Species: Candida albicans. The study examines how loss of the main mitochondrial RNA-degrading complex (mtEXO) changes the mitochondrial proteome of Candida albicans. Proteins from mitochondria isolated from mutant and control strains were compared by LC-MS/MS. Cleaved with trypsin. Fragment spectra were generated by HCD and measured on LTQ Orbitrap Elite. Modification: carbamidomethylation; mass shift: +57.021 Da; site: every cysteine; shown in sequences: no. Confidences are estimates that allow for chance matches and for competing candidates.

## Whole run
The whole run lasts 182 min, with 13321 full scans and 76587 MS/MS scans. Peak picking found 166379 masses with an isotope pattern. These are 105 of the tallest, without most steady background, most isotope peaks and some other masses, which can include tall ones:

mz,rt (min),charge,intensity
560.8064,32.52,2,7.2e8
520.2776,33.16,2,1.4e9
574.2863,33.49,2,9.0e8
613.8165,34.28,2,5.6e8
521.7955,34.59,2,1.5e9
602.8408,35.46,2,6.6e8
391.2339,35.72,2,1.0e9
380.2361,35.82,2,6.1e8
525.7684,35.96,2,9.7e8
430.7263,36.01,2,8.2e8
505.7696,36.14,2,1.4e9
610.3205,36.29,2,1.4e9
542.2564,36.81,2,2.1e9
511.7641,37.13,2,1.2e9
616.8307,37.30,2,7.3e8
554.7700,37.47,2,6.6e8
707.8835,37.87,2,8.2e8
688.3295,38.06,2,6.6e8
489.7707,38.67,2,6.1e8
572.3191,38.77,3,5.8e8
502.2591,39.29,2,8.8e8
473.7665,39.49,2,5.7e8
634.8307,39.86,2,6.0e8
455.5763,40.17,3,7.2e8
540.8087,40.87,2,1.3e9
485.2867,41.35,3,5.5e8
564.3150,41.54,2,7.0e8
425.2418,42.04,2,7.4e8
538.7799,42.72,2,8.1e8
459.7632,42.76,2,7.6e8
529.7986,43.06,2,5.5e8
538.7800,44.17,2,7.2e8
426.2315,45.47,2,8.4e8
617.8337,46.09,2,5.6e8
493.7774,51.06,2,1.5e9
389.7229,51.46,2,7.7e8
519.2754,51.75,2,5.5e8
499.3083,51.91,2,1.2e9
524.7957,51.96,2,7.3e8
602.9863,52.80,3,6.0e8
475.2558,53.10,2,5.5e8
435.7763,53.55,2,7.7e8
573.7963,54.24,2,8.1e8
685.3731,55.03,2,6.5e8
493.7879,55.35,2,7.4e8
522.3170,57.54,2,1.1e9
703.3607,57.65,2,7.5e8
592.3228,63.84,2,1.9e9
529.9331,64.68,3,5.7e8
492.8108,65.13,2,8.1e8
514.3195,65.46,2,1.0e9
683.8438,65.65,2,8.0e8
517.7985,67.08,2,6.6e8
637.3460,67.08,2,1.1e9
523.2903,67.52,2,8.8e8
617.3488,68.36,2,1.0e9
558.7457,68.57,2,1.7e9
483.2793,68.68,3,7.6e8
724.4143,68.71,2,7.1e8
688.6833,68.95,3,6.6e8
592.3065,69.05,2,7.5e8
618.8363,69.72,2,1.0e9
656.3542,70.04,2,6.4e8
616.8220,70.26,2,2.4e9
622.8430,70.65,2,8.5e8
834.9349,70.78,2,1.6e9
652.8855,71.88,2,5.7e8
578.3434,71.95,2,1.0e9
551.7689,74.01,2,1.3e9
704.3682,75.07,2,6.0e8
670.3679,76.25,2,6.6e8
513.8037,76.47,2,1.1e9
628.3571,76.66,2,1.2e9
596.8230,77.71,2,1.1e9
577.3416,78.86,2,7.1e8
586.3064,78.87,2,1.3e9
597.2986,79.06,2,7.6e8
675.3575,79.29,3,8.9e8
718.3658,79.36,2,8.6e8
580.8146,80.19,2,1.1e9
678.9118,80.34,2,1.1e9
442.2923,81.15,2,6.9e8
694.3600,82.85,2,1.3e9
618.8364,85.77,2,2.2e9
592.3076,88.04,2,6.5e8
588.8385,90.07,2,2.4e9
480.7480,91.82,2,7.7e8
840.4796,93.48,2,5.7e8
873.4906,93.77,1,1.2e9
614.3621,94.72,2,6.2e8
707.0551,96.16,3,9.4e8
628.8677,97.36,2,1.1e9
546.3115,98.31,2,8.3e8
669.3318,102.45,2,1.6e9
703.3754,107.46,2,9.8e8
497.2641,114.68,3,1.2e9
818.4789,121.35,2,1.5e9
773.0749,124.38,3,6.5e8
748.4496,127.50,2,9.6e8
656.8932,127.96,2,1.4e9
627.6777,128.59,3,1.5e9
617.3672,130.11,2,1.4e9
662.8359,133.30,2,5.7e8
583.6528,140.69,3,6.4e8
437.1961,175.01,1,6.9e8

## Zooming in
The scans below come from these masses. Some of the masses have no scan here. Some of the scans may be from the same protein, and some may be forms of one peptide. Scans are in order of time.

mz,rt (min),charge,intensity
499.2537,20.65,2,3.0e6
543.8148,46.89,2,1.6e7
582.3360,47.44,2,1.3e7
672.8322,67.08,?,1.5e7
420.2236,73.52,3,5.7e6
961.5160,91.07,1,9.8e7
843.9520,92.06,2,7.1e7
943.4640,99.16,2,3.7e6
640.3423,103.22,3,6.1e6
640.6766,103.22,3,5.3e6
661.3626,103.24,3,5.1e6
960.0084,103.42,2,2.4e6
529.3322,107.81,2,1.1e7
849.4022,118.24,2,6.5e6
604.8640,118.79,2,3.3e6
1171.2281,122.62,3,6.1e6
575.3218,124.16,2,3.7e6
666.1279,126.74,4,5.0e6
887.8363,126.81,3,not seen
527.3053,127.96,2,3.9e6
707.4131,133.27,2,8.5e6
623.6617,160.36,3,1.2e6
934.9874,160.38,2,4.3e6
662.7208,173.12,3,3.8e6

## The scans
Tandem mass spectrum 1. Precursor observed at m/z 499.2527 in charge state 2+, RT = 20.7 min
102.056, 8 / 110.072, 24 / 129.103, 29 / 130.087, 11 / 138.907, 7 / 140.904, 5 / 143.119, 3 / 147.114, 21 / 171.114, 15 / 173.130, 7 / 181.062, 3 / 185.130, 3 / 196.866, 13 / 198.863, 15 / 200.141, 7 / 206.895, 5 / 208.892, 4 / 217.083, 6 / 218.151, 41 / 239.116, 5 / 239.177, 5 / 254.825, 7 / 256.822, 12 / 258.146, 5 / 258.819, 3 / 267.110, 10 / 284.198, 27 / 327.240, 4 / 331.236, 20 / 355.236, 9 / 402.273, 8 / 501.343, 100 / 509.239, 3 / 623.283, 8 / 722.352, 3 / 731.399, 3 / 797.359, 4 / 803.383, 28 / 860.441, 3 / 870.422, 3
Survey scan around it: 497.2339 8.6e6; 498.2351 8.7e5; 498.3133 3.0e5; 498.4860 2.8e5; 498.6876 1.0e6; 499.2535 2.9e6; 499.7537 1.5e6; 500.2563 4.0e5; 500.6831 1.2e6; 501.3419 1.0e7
Fragment matches: imm. E at 102.056, imm. H at 110.072, y1-H2O at 129.103, y1-NH3 at 130.087, y1 at 147.114, a2 at 239.116, y2-H2O at 258.146, b2 at 267.110, b4 at 509.239, b5 at 623.283, b6 at 722.352, y6 at 731.399, y7 at 860.441
ID: HEIENVEK - 0.99

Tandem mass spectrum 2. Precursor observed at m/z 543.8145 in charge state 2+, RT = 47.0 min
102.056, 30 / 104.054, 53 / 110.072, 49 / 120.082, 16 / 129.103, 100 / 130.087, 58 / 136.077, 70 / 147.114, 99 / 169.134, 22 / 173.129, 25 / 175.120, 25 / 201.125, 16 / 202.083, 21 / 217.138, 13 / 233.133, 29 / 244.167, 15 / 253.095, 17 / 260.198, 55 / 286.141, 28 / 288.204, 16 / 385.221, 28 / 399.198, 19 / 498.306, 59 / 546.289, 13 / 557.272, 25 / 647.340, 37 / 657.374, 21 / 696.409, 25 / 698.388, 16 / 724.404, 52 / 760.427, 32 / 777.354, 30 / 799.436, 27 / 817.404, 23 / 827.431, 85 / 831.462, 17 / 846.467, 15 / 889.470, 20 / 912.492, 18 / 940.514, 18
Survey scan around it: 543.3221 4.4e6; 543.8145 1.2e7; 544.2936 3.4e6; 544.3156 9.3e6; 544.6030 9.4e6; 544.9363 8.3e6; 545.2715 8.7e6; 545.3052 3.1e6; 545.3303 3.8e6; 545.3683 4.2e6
Fragment matches: imm. E at 102.056, y1-H2O at 129.103, y1-NH3 at 130.087, y1 at 147.114, y2 at 260.198, b6 at 698.388, y6 at 760.427, a7 at 799.436, b7 at 827.431, b8 at 940.514
ID: VLNKENEIK - 0.70
Likely co-fragmented peptide: IRDIPEMGYSAHDK/3 at m/z 544.60, with b3 at 385.221, y3 at 399.198, b4 at 498.306, y5 at 557.272, b6 at 724.404, y7 at 777.354

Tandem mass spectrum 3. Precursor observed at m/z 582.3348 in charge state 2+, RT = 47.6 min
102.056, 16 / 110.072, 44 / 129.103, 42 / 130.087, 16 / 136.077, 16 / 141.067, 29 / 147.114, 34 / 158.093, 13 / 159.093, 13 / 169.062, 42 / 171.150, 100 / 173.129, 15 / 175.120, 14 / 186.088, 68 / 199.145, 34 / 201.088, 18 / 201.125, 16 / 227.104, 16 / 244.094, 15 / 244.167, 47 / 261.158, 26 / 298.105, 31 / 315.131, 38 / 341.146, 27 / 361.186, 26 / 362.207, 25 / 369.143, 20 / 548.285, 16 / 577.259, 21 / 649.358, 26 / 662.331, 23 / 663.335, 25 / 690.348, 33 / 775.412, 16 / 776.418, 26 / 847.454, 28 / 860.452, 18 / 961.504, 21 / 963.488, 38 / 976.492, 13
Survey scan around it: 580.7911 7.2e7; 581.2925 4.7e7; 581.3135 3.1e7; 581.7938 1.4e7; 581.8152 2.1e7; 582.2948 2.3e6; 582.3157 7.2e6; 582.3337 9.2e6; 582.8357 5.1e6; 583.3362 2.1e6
Fragment matches: imm. H at 110.072, y1-H2O at 129.103, y1-NH3 at 130.087, y1 at 147.114, y2 at 244.167
ID: HNNLINTIPK - 0.60

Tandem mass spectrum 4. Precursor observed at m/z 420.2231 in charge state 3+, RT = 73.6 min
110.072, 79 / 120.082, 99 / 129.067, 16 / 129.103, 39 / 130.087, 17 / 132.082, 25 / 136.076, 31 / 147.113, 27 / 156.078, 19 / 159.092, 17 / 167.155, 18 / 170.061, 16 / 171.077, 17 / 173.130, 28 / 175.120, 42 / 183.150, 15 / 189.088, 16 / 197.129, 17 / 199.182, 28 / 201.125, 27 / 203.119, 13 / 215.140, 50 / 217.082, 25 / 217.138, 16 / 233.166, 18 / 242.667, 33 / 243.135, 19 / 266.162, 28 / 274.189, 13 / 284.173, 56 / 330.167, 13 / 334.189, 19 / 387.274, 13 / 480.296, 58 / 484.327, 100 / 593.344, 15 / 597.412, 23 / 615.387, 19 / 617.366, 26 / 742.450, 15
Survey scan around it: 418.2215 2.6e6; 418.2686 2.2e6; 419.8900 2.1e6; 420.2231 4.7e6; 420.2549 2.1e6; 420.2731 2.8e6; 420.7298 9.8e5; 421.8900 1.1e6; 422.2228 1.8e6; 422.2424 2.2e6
Fragment matches: imm. H at 110.072, imm. F at 120.082, y1-H2O at 129.103, y1-NH3 at 130.087, y1 at 147.113, a2 at 189.088, b2 at 217.082, y2-H2O at 266.162, y2 at 284.173, b3 at 330.167, int PVH at 334.189, y4 at 480.296
ID: TDLFDSVPVHK isolated at M+1 - 0.99

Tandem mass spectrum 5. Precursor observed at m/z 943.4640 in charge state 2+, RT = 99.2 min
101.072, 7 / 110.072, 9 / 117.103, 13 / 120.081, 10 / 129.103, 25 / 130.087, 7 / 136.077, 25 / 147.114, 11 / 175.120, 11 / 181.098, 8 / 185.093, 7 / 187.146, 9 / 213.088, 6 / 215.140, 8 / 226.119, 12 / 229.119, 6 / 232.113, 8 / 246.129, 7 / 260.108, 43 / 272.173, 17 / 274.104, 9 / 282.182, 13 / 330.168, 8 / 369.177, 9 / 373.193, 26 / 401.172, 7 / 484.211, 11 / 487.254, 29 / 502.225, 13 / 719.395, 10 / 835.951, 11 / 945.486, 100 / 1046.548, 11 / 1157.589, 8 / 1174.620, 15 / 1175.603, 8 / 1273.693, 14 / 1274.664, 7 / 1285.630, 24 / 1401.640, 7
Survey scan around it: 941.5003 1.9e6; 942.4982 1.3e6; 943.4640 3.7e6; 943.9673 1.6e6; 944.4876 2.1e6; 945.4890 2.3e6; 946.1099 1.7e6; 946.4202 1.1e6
Fragment matches: imm. Q at 101.072, y1-H2O at 129.103, y1-NH3 at 130.087, y1 at 147.114, a2 at 232.113, b2 at 260.108, int TDL at 330.168, int PAAE at 369.177, b3 at 373.193, y4 at 487.254, y12 at 1285.630
ID: VCLLDPAAETDLTPQDK - 0.90

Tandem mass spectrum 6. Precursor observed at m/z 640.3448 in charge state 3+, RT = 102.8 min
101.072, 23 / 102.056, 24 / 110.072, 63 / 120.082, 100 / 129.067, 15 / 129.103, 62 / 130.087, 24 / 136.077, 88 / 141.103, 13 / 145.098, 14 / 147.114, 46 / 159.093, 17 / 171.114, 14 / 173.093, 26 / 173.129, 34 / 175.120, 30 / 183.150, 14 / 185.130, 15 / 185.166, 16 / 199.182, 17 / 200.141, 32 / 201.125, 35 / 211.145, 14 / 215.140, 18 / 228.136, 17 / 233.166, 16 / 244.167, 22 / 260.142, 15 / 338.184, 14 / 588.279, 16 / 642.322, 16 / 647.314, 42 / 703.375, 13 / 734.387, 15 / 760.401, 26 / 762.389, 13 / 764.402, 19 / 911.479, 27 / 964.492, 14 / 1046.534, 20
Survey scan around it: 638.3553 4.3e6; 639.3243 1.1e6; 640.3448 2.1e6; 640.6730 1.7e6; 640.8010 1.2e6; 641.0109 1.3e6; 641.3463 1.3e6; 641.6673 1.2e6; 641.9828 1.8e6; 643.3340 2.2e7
Fragment matches: int GA-CO at 101.072, imm. H at 110.072, imm. F at 120.082, int GA at 129.067, y1-H2O at 129.103, y1-NH3 at 130.087, imm. Y at 136.077, y1 at 147.114, int LG at 171.114, int SL-CO at 173.129, int SL at 201.125, b5 at 588.279, y7 at 647.314, y8 at 760.401, b9 at 1046.534
ID: SSLYHPTFLILGANNSGK - 0.90

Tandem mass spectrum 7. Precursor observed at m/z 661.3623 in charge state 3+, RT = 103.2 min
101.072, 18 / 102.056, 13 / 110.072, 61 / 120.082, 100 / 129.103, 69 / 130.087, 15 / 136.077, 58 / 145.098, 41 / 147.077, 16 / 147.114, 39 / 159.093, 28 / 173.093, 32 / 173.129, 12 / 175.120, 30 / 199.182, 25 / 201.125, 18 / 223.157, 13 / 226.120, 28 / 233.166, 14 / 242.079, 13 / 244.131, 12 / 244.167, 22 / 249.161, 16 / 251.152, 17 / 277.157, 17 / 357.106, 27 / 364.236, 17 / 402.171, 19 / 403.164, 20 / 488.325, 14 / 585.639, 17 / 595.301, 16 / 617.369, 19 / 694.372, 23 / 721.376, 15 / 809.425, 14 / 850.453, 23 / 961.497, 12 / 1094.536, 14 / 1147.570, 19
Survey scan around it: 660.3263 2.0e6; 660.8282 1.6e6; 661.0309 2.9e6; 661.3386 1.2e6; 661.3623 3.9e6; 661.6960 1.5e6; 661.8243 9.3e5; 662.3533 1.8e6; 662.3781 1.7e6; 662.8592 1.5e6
Fragment matches: imm. E at 102.056, imm. H at 110.072, y1 at 175.120, a2 at 199.182, b3 at 364.236, y4 at 488.325, y15^3 at 585.639, y5 at 617.369, b6 at 721.376, y14^2 at 809.425
ID: LLHLDELTDADKEIISR isolated at M+1 - 0.75

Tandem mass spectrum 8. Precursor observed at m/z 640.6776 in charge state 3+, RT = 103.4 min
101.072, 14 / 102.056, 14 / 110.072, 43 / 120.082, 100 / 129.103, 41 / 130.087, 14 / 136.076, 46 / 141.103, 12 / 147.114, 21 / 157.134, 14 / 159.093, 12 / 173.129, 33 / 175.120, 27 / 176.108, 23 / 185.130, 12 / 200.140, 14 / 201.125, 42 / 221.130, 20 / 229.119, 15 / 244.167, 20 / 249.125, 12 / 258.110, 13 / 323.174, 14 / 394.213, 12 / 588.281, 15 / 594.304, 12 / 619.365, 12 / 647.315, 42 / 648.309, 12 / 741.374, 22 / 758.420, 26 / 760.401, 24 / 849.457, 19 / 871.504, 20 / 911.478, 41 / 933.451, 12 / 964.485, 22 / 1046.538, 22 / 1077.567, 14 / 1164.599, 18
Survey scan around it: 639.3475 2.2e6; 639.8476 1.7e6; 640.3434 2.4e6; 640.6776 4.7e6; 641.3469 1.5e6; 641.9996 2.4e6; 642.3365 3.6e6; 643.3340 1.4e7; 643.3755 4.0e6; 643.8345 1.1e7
Fragment matches: imm. H at 110.072, imm. F at 120.082, y1-H2O at 129.103, y1-NH3 at 130.087, imm. Y at 136.076, y1 at 147.114, b5 at 588.281, y7 at 647.315, y8 at 760.401, b8 at 933.451, b9 at 1046.538
ID: SSLYHPTFLILGANNSGK isolated at M+1 - 0.90

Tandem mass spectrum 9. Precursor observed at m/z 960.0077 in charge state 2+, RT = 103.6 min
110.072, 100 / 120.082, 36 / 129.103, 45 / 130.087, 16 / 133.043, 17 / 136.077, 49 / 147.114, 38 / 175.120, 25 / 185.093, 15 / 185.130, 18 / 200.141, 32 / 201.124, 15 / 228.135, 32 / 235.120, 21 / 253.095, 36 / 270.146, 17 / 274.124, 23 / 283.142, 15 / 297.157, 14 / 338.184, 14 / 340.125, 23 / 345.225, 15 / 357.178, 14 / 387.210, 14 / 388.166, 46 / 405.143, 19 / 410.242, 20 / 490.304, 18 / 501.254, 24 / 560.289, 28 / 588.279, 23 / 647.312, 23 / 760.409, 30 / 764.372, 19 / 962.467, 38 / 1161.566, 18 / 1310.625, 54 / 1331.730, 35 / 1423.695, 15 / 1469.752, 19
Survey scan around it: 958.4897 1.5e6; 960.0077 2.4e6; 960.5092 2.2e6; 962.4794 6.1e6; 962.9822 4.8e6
Same neutral mass as scan 6, in a different charge state. Shared peaks include that scan's b5, y1, y7 and y8.
Fragment matches: imm. H at 110.072, imm. F at 120.082, y1-H2O at 129.103, y1-NH3 at 130.087, imm. Y at 136.077, y1 at 147.114, b3-H2O at 270.146, b5 at 588.279, y7 at 647.312, y8 at 760.409, y13 at 1331.730
ID: SSLYHPTFLILGANNSGK - 0.60

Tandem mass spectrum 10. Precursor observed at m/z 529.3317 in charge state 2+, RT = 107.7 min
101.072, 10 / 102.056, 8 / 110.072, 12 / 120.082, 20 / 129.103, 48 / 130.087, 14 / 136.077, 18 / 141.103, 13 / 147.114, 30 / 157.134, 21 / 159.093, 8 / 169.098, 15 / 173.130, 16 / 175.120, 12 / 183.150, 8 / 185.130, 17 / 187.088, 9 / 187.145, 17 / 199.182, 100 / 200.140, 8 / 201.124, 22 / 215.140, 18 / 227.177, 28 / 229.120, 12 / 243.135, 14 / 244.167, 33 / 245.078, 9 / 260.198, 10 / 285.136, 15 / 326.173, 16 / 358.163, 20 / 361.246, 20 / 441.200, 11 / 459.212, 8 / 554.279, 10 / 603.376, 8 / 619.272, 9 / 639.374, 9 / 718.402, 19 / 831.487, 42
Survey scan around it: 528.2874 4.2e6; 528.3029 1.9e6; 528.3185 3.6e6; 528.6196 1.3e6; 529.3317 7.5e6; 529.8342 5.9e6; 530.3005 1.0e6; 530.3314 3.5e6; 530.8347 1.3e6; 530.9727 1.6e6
Fragment matches: imm. E at 102.056, y1-H2O at 129.103, y1-NH3 at 130.087, y1 at 147.114, a2 at 199.182, b2 at 227.177, y2 at 260.198, int IDE at 358.163, y3 at 361.246, int DEIT at 459.212, y5 at 603.376, y6 at 718.402, y7 at 831.487
ID: LIIDEITLK - 0.99

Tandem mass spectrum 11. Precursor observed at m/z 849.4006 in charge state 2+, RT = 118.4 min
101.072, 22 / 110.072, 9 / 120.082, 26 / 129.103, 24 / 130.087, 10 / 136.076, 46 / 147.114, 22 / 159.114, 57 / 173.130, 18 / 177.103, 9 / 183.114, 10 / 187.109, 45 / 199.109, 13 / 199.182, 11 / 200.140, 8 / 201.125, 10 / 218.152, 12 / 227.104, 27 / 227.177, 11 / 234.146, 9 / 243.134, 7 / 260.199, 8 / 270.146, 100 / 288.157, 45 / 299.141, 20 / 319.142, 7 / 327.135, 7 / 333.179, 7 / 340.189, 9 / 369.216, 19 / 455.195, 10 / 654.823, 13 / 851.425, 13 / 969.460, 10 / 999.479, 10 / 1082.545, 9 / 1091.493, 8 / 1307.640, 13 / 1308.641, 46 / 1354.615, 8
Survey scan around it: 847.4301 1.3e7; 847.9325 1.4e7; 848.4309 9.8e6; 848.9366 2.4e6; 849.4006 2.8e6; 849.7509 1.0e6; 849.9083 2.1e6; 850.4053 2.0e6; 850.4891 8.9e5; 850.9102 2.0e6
Fragment matches: imm. Q at 101.072, y1-H2O at 129.103, y1-NH3 at 130.087, imm. Y at 136.076, y1 at 147.114, y2 at 260.199, a2 at 299.141, b2 at 327.135, b3 at 455.195, y8 at 999.479, b8 at 1091.493
ID: YYQMLTQYESMIK - 0.99

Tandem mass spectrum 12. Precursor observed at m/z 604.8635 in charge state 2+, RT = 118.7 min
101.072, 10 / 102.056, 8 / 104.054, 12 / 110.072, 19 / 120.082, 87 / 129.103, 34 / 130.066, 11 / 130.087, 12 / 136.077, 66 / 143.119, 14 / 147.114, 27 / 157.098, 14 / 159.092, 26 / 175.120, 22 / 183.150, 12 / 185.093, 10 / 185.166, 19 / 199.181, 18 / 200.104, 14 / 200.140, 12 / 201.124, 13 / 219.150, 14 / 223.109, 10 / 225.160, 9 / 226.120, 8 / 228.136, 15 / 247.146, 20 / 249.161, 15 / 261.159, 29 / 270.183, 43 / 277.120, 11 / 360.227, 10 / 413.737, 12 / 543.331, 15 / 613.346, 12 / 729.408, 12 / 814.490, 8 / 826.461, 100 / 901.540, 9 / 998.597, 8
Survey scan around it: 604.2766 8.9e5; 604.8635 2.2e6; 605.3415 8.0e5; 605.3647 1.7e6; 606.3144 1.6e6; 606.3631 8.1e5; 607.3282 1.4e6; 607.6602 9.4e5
Fragment matches: a2 at 129.103, b2 at 157.098, imm. W at 159.092, y1 at 175.120, b3 at 270.183, y7^2 at 413.737, y5 at 543.331, y6 at 729.408, y7 at 826.461
ID: VGIIPWSPLAR - 0.50; or VGIIPWSPIAR - 0.50
Mass alone cannot separate the I and L versions.

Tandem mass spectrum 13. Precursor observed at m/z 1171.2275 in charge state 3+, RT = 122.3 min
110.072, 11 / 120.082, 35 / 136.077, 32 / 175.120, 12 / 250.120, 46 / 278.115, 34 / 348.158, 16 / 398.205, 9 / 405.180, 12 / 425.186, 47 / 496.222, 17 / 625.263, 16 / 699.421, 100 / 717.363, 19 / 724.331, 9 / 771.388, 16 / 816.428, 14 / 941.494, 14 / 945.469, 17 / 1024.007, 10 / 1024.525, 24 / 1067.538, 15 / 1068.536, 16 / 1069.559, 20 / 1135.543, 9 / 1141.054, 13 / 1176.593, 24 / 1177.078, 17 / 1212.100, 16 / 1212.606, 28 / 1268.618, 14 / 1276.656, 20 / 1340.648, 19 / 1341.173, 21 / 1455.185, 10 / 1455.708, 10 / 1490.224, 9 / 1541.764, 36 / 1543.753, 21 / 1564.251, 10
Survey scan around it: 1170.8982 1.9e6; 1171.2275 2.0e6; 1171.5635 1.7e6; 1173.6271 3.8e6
Fragment matches: none made
ID: no confident match

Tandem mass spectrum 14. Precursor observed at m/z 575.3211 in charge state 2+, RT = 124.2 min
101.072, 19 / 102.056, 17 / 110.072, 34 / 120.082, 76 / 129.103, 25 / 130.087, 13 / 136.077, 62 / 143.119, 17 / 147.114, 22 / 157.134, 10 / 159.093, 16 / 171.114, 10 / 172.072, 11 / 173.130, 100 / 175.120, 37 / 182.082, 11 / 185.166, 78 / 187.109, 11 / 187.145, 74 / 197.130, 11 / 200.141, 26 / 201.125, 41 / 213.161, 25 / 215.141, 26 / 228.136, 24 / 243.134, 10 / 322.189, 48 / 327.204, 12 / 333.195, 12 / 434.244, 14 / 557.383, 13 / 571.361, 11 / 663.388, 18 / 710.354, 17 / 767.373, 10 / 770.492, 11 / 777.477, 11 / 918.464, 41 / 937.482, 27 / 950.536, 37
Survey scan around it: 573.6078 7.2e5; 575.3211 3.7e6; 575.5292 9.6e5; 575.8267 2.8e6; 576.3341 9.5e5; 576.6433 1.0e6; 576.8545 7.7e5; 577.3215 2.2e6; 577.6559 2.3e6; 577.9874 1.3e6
Fragment matches: imm. E at 102.056, imm. F at 120.082, y1-H2O at 129.103, y1-NH3 at 130.087, y1 at 147.114, imm. W at 159.093, a2 at 185.166, b2 at 213.161, b3 at 327.204, y2 at 333.195, y3 at 434.244, y5 at 710.354, y7 at 937.482
ID: LVNLFETWK - 0.99

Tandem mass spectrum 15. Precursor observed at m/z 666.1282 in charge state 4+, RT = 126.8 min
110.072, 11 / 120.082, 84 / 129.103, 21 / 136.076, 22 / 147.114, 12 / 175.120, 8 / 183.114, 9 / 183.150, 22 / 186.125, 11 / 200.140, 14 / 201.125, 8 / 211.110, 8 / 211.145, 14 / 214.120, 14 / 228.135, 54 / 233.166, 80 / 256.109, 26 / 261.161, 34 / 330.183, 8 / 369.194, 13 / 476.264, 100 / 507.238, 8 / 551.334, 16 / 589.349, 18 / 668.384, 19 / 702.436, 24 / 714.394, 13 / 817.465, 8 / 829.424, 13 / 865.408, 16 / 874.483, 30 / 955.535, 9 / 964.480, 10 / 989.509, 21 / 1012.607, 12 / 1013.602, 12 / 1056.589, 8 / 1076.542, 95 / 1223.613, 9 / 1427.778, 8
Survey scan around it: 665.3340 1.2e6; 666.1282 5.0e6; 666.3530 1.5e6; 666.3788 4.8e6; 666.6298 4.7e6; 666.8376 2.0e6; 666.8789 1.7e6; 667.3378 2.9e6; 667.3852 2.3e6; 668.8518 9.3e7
Fragment matches: imm. H at 110.072, imm. F at 120.082, y1-H2O at 129.103, imm. Y at 136.076, y1 at 147.114, a2 at 200.140, b2-NH3 at 211.110, b2 at 228.135, y5 at 551.334, y6 at 714.394, y7 at 829.424, y17^2 at 955.535, y12 at 1427.778
ID: INLPISNPSIGKPFQLIDYPGHLK - 0.90

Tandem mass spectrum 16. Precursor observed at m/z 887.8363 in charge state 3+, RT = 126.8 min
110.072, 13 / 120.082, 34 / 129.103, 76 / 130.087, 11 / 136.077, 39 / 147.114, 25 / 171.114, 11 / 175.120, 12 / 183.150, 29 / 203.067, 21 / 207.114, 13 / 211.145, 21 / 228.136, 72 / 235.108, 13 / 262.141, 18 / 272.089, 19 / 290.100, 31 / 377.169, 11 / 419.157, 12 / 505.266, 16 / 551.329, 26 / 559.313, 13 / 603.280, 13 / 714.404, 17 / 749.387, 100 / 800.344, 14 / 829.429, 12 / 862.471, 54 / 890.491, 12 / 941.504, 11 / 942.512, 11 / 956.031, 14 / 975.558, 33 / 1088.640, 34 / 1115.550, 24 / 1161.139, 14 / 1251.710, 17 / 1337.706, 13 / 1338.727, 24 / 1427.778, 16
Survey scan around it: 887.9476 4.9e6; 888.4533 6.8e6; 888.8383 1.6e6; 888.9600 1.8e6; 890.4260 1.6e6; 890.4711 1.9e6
The same neutral mass as scan 15, at another charge and at about the same time. Recurring here: that scan's b2, y1, y5, y6, y7 and y12.
Fragment matches: imm. H at 110.072, imm. F at 120.082, y1-H2O at 129.103, y1-NH3 at 130.087, imm. Y at 136.077, y1 at 147.114, b2 at 228.136, y5 at 551.329, y6 at 714.404, y7 at 829.429, y8 at 942.512, y21^2 at 1161.139, y12 at 1427.778
ID: INLPISNPSIGKPFQLIDYPGHLK - 0.90
Likely co-fragmented peptide: SDSFSYLILPFKDDK/2 at m/z 887.96, with b2 at 203.067, y2 at 262.141, b3 at 290.100, y3 at 377.169, y4 at 505.266, y6 at 749.387, y7 at 862.471, y8 at 975.558, y9 at 1088.640, y10 at 1251.710

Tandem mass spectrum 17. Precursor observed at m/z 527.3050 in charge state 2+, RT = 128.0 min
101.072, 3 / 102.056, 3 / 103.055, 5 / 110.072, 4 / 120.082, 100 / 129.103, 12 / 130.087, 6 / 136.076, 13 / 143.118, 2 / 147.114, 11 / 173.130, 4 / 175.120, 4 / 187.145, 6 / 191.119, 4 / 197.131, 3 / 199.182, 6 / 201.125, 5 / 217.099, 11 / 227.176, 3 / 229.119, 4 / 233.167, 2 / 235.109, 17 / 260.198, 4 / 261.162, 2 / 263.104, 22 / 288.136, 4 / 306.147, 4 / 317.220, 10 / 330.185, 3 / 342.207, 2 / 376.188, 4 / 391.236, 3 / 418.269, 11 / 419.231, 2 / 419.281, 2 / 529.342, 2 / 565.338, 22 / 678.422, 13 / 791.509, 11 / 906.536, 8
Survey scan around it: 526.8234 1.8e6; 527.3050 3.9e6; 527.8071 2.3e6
Fragment matches: imm. F at 120.082, y1-H2O at 129.103, y1-NH3 at 130.087, y1 at 147.114, int LI-CO at 199.182, y4-NH3^2 at 201.125, int LI at 227.176, int DL at 229.119, int IF-CO at 233.167, a2 at 235.109, y2 at 260.198, int IF at 261.162, b2 at 263.104, int FTG-H2O at 288.136, int FTG at 306.147, y3 at 317.220, int DLI at 342.207, b3 at 376.188, y4 at 418.269, int IFTG at 419.231, y5 at 565.338, y6 at 678.422, y7 at 791.509, y8 at 906.536
ID: FDLIFTGLK - 0.99

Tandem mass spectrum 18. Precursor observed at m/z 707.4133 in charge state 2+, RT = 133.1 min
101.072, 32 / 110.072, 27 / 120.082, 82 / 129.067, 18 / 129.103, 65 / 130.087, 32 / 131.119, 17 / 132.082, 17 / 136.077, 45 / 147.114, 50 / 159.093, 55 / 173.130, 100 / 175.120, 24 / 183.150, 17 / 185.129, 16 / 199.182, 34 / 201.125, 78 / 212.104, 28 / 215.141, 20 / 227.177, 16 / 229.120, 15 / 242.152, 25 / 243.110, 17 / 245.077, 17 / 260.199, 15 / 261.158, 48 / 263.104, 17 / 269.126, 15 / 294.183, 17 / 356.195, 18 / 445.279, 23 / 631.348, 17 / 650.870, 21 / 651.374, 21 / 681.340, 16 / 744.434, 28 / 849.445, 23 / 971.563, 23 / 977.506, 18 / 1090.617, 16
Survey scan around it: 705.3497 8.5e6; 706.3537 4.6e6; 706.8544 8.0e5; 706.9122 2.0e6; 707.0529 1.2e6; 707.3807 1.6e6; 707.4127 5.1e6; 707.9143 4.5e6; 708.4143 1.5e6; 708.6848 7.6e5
Fragment matches: imm. Q at 101.072, y1-H2O at 129.103, y1-NH3 at 130.087, y1 at 147.114, a2 at 173.130, b2 at 201.125, y2 at 260.199, int LQN at 356.195, y5 at 631.348, y6 at 744.434, y8 at 971.563
ID: SILQNIINQELK isolated at M+1 - 0.85

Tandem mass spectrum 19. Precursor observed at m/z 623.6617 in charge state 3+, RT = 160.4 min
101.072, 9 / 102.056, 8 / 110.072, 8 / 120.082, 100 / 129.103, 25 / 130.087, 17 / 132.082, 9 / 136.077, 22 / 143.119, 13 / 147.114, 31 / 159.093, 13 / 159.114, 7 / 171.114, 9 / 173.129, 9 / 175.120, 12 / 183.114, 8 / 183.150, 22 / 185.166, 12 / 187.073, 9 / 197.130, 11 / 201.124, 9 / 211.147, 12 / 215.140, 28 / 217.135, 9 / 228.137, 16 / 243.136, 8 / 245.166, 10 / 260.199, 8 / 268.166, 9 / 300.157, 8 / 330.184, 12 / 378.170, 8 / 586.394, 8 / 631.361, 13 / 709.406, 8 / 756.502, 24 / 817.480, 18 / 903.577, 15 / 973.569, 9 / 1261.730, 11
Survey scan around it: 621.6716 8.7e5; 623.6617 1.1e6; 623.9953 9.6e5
Fragment matches: imm. Q at 101.072, imm. E at 102.056, imm. F at 120.082, y1-H2O at 129.103, y1-NH3 at 130.087, y1 at 147.114, y2 at 260.199, y5 at 586.394, y7 at 756.502, y8 at 903.577
ID: SCTEGFGNLFGIVQVIK - 0.90

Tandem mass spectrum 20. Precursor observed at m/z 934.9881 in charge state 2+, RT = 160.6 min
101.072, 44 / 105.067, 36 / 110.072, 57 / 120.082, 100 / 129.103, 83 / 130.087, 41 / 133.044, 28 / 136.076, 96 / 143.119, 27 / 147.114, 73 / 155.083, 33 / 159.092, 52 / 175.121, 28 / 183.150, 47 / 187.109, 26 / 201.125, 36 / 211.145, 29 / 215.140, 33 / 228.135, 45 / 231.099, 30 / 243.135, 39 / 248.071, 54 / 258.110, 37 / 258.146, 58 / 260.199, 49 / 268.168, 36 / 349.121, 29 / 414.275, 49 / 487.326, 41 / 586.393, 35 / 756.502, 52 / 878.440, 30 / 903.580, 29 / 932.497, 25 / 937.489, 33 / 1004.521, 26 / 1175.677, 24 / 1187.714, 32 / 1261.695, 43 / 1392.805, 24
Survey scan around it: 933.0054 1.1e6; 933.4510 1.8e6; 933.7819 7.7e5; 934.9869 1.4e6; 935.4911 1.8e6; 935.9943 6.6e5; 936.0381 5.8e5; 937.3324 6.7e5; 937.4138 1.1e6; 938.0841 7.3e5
The same neutral mass as scan 19, in a different charge state and at about the same time. Recurring here: that scan's y1, y2, y5, y7 and y8.
Fragment matches: imm. Q at 101.072, imm. F at 120.082, y1-H2O at 129.103, y1-NH3 at 130.087, imm. C(cam) at 133.044, y1 at 147.114, b2 at 248.071, y2 at 260.199, b3 at 349.121, y4 at 487.326, y5 at 586.393, y7 at 756.502, y8 at 903.580, y11 at 1187.714
ID: SCTEGFGNLFGIVQVIK - 0.99

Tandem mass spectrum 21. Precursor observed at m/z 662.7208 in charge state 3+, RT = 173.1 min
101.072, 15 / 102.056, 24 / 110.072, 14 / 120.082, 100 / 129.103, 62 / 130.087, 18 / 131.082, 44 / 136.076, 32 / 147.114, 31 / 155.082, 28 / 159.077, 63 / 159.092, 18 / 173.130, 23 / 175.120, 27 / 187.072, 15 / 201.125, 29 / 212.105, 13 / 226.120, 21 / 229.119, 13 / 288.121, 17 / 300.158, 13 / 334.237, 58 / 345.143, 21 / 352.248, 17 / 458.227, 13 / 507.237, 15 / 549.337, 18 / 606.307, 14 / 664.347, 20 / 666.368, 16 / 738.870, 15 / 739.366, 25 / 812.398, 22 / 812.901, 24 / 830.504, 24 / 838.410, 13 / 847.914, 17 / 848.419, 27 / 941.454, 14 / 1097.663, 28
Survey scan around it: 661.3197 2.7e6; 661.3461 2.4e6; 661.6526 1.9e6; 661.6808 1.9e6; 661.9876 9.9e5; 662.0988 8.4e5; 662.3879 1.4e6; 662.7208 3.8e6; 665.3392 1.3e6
Fragment matches: none made
ID: no reliable match

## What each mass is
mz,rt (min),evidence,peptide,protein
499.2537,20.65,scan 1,HEIENVEK,Signal recognition particle receptor subunit beta (Q59N43)
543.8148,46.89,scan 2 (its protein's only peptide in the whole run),VLNKENEIK (uncertain),"TEL1, if the peptide is right (rests on one peptide)"
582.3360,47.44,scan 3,HNNLINTIPK (uncertain),"NUP49, if the peptide is right"
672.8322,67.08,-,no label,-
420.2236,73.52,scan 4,TDLFDSVPVHK isolated at M+1,Signal recognition particle receptor subunit beta (Q59N43)
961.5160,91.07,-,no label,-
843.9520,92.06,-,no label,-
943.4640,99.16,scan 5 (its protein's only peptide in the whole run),VCLLDPAAETDLTPQDK,Protein-arginine N-methyltransferase (A0A1D8PGT0) (rests on one peptide)
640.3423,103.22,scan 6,SSLYHPTFLILGANNSGK,Signal recognition particle receptor subunit beta (Q59N43)
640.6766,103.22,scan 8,SSLYHPTFLILGANNSGK isolated at M+1,Signal recognition particle receptor subunit beta (Q59N43)
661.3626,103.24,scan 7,LLHLDELTDADKEIISR isolated at M+1 (uncertain),"LPG20, if the peptide is right"
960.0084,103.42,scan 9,SSLYHPTFLILGANNSGK (uncertain),"Signal recognition particle receptor subunit beta (Q59N43), if the peptide is right"
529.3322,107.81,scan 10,LIIDEITLK,Signal recognition particle receptor subunit beta (Q59N43)
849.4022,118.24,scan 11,YYQMLTQYESMIK,NUP49
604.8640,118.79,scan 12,VGIIPWSPLAR (I or L uncertain),LPG20
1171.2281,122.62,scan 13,no label,-
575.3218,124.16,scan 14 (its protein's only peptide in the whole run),LVNLFETWK,CID domain-containing protein (A0A1D8PPQ9) (rests on one peptide)
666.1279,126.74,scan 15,INLPISNPSIGKPFQLIDYPGHLK,Signal recognition particle receptor subunit beta (Q59N43)
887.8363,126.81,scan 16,INLPISNPSIGKPFQLIDYPGHLK,Signal recognition particle receptor subunit beta (Q59N43)
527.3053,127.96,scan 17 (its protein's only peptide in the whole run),FDLIFTGLK,RIM15 (rests on one peptide)
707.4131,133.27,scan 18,SILQNIINQELK isolated at M+1,Large ribosomal subunit protein mL50 (Q5A3N5)
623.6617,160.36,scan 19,SCTEGFGNLFGIVQVIK,NUP49
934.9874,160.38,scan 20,SCTEGFGNLFGIVQVIK,NUP49
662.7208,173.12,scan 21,no label,-

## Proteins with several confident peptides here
- Scans 1, 4, 6, 8, 10, 15 and 16: 5 peptides of Signal recognition particle receptor subunit beta (CAALFM_CR07660CA, Q59N43). These scans cover residues 41-58, 97-120, 128-136, 188-198 and 213-220 of its 305 residues. Scan 9 may belong here too.
- Scans 11, 19 and 20: 2 peptides of FG-nucleoporin (NUP49, A0A1D8PFQ0). These scans cover residues 384-396 and 408-424 of its 449 residues. Scan 3 may belong here too.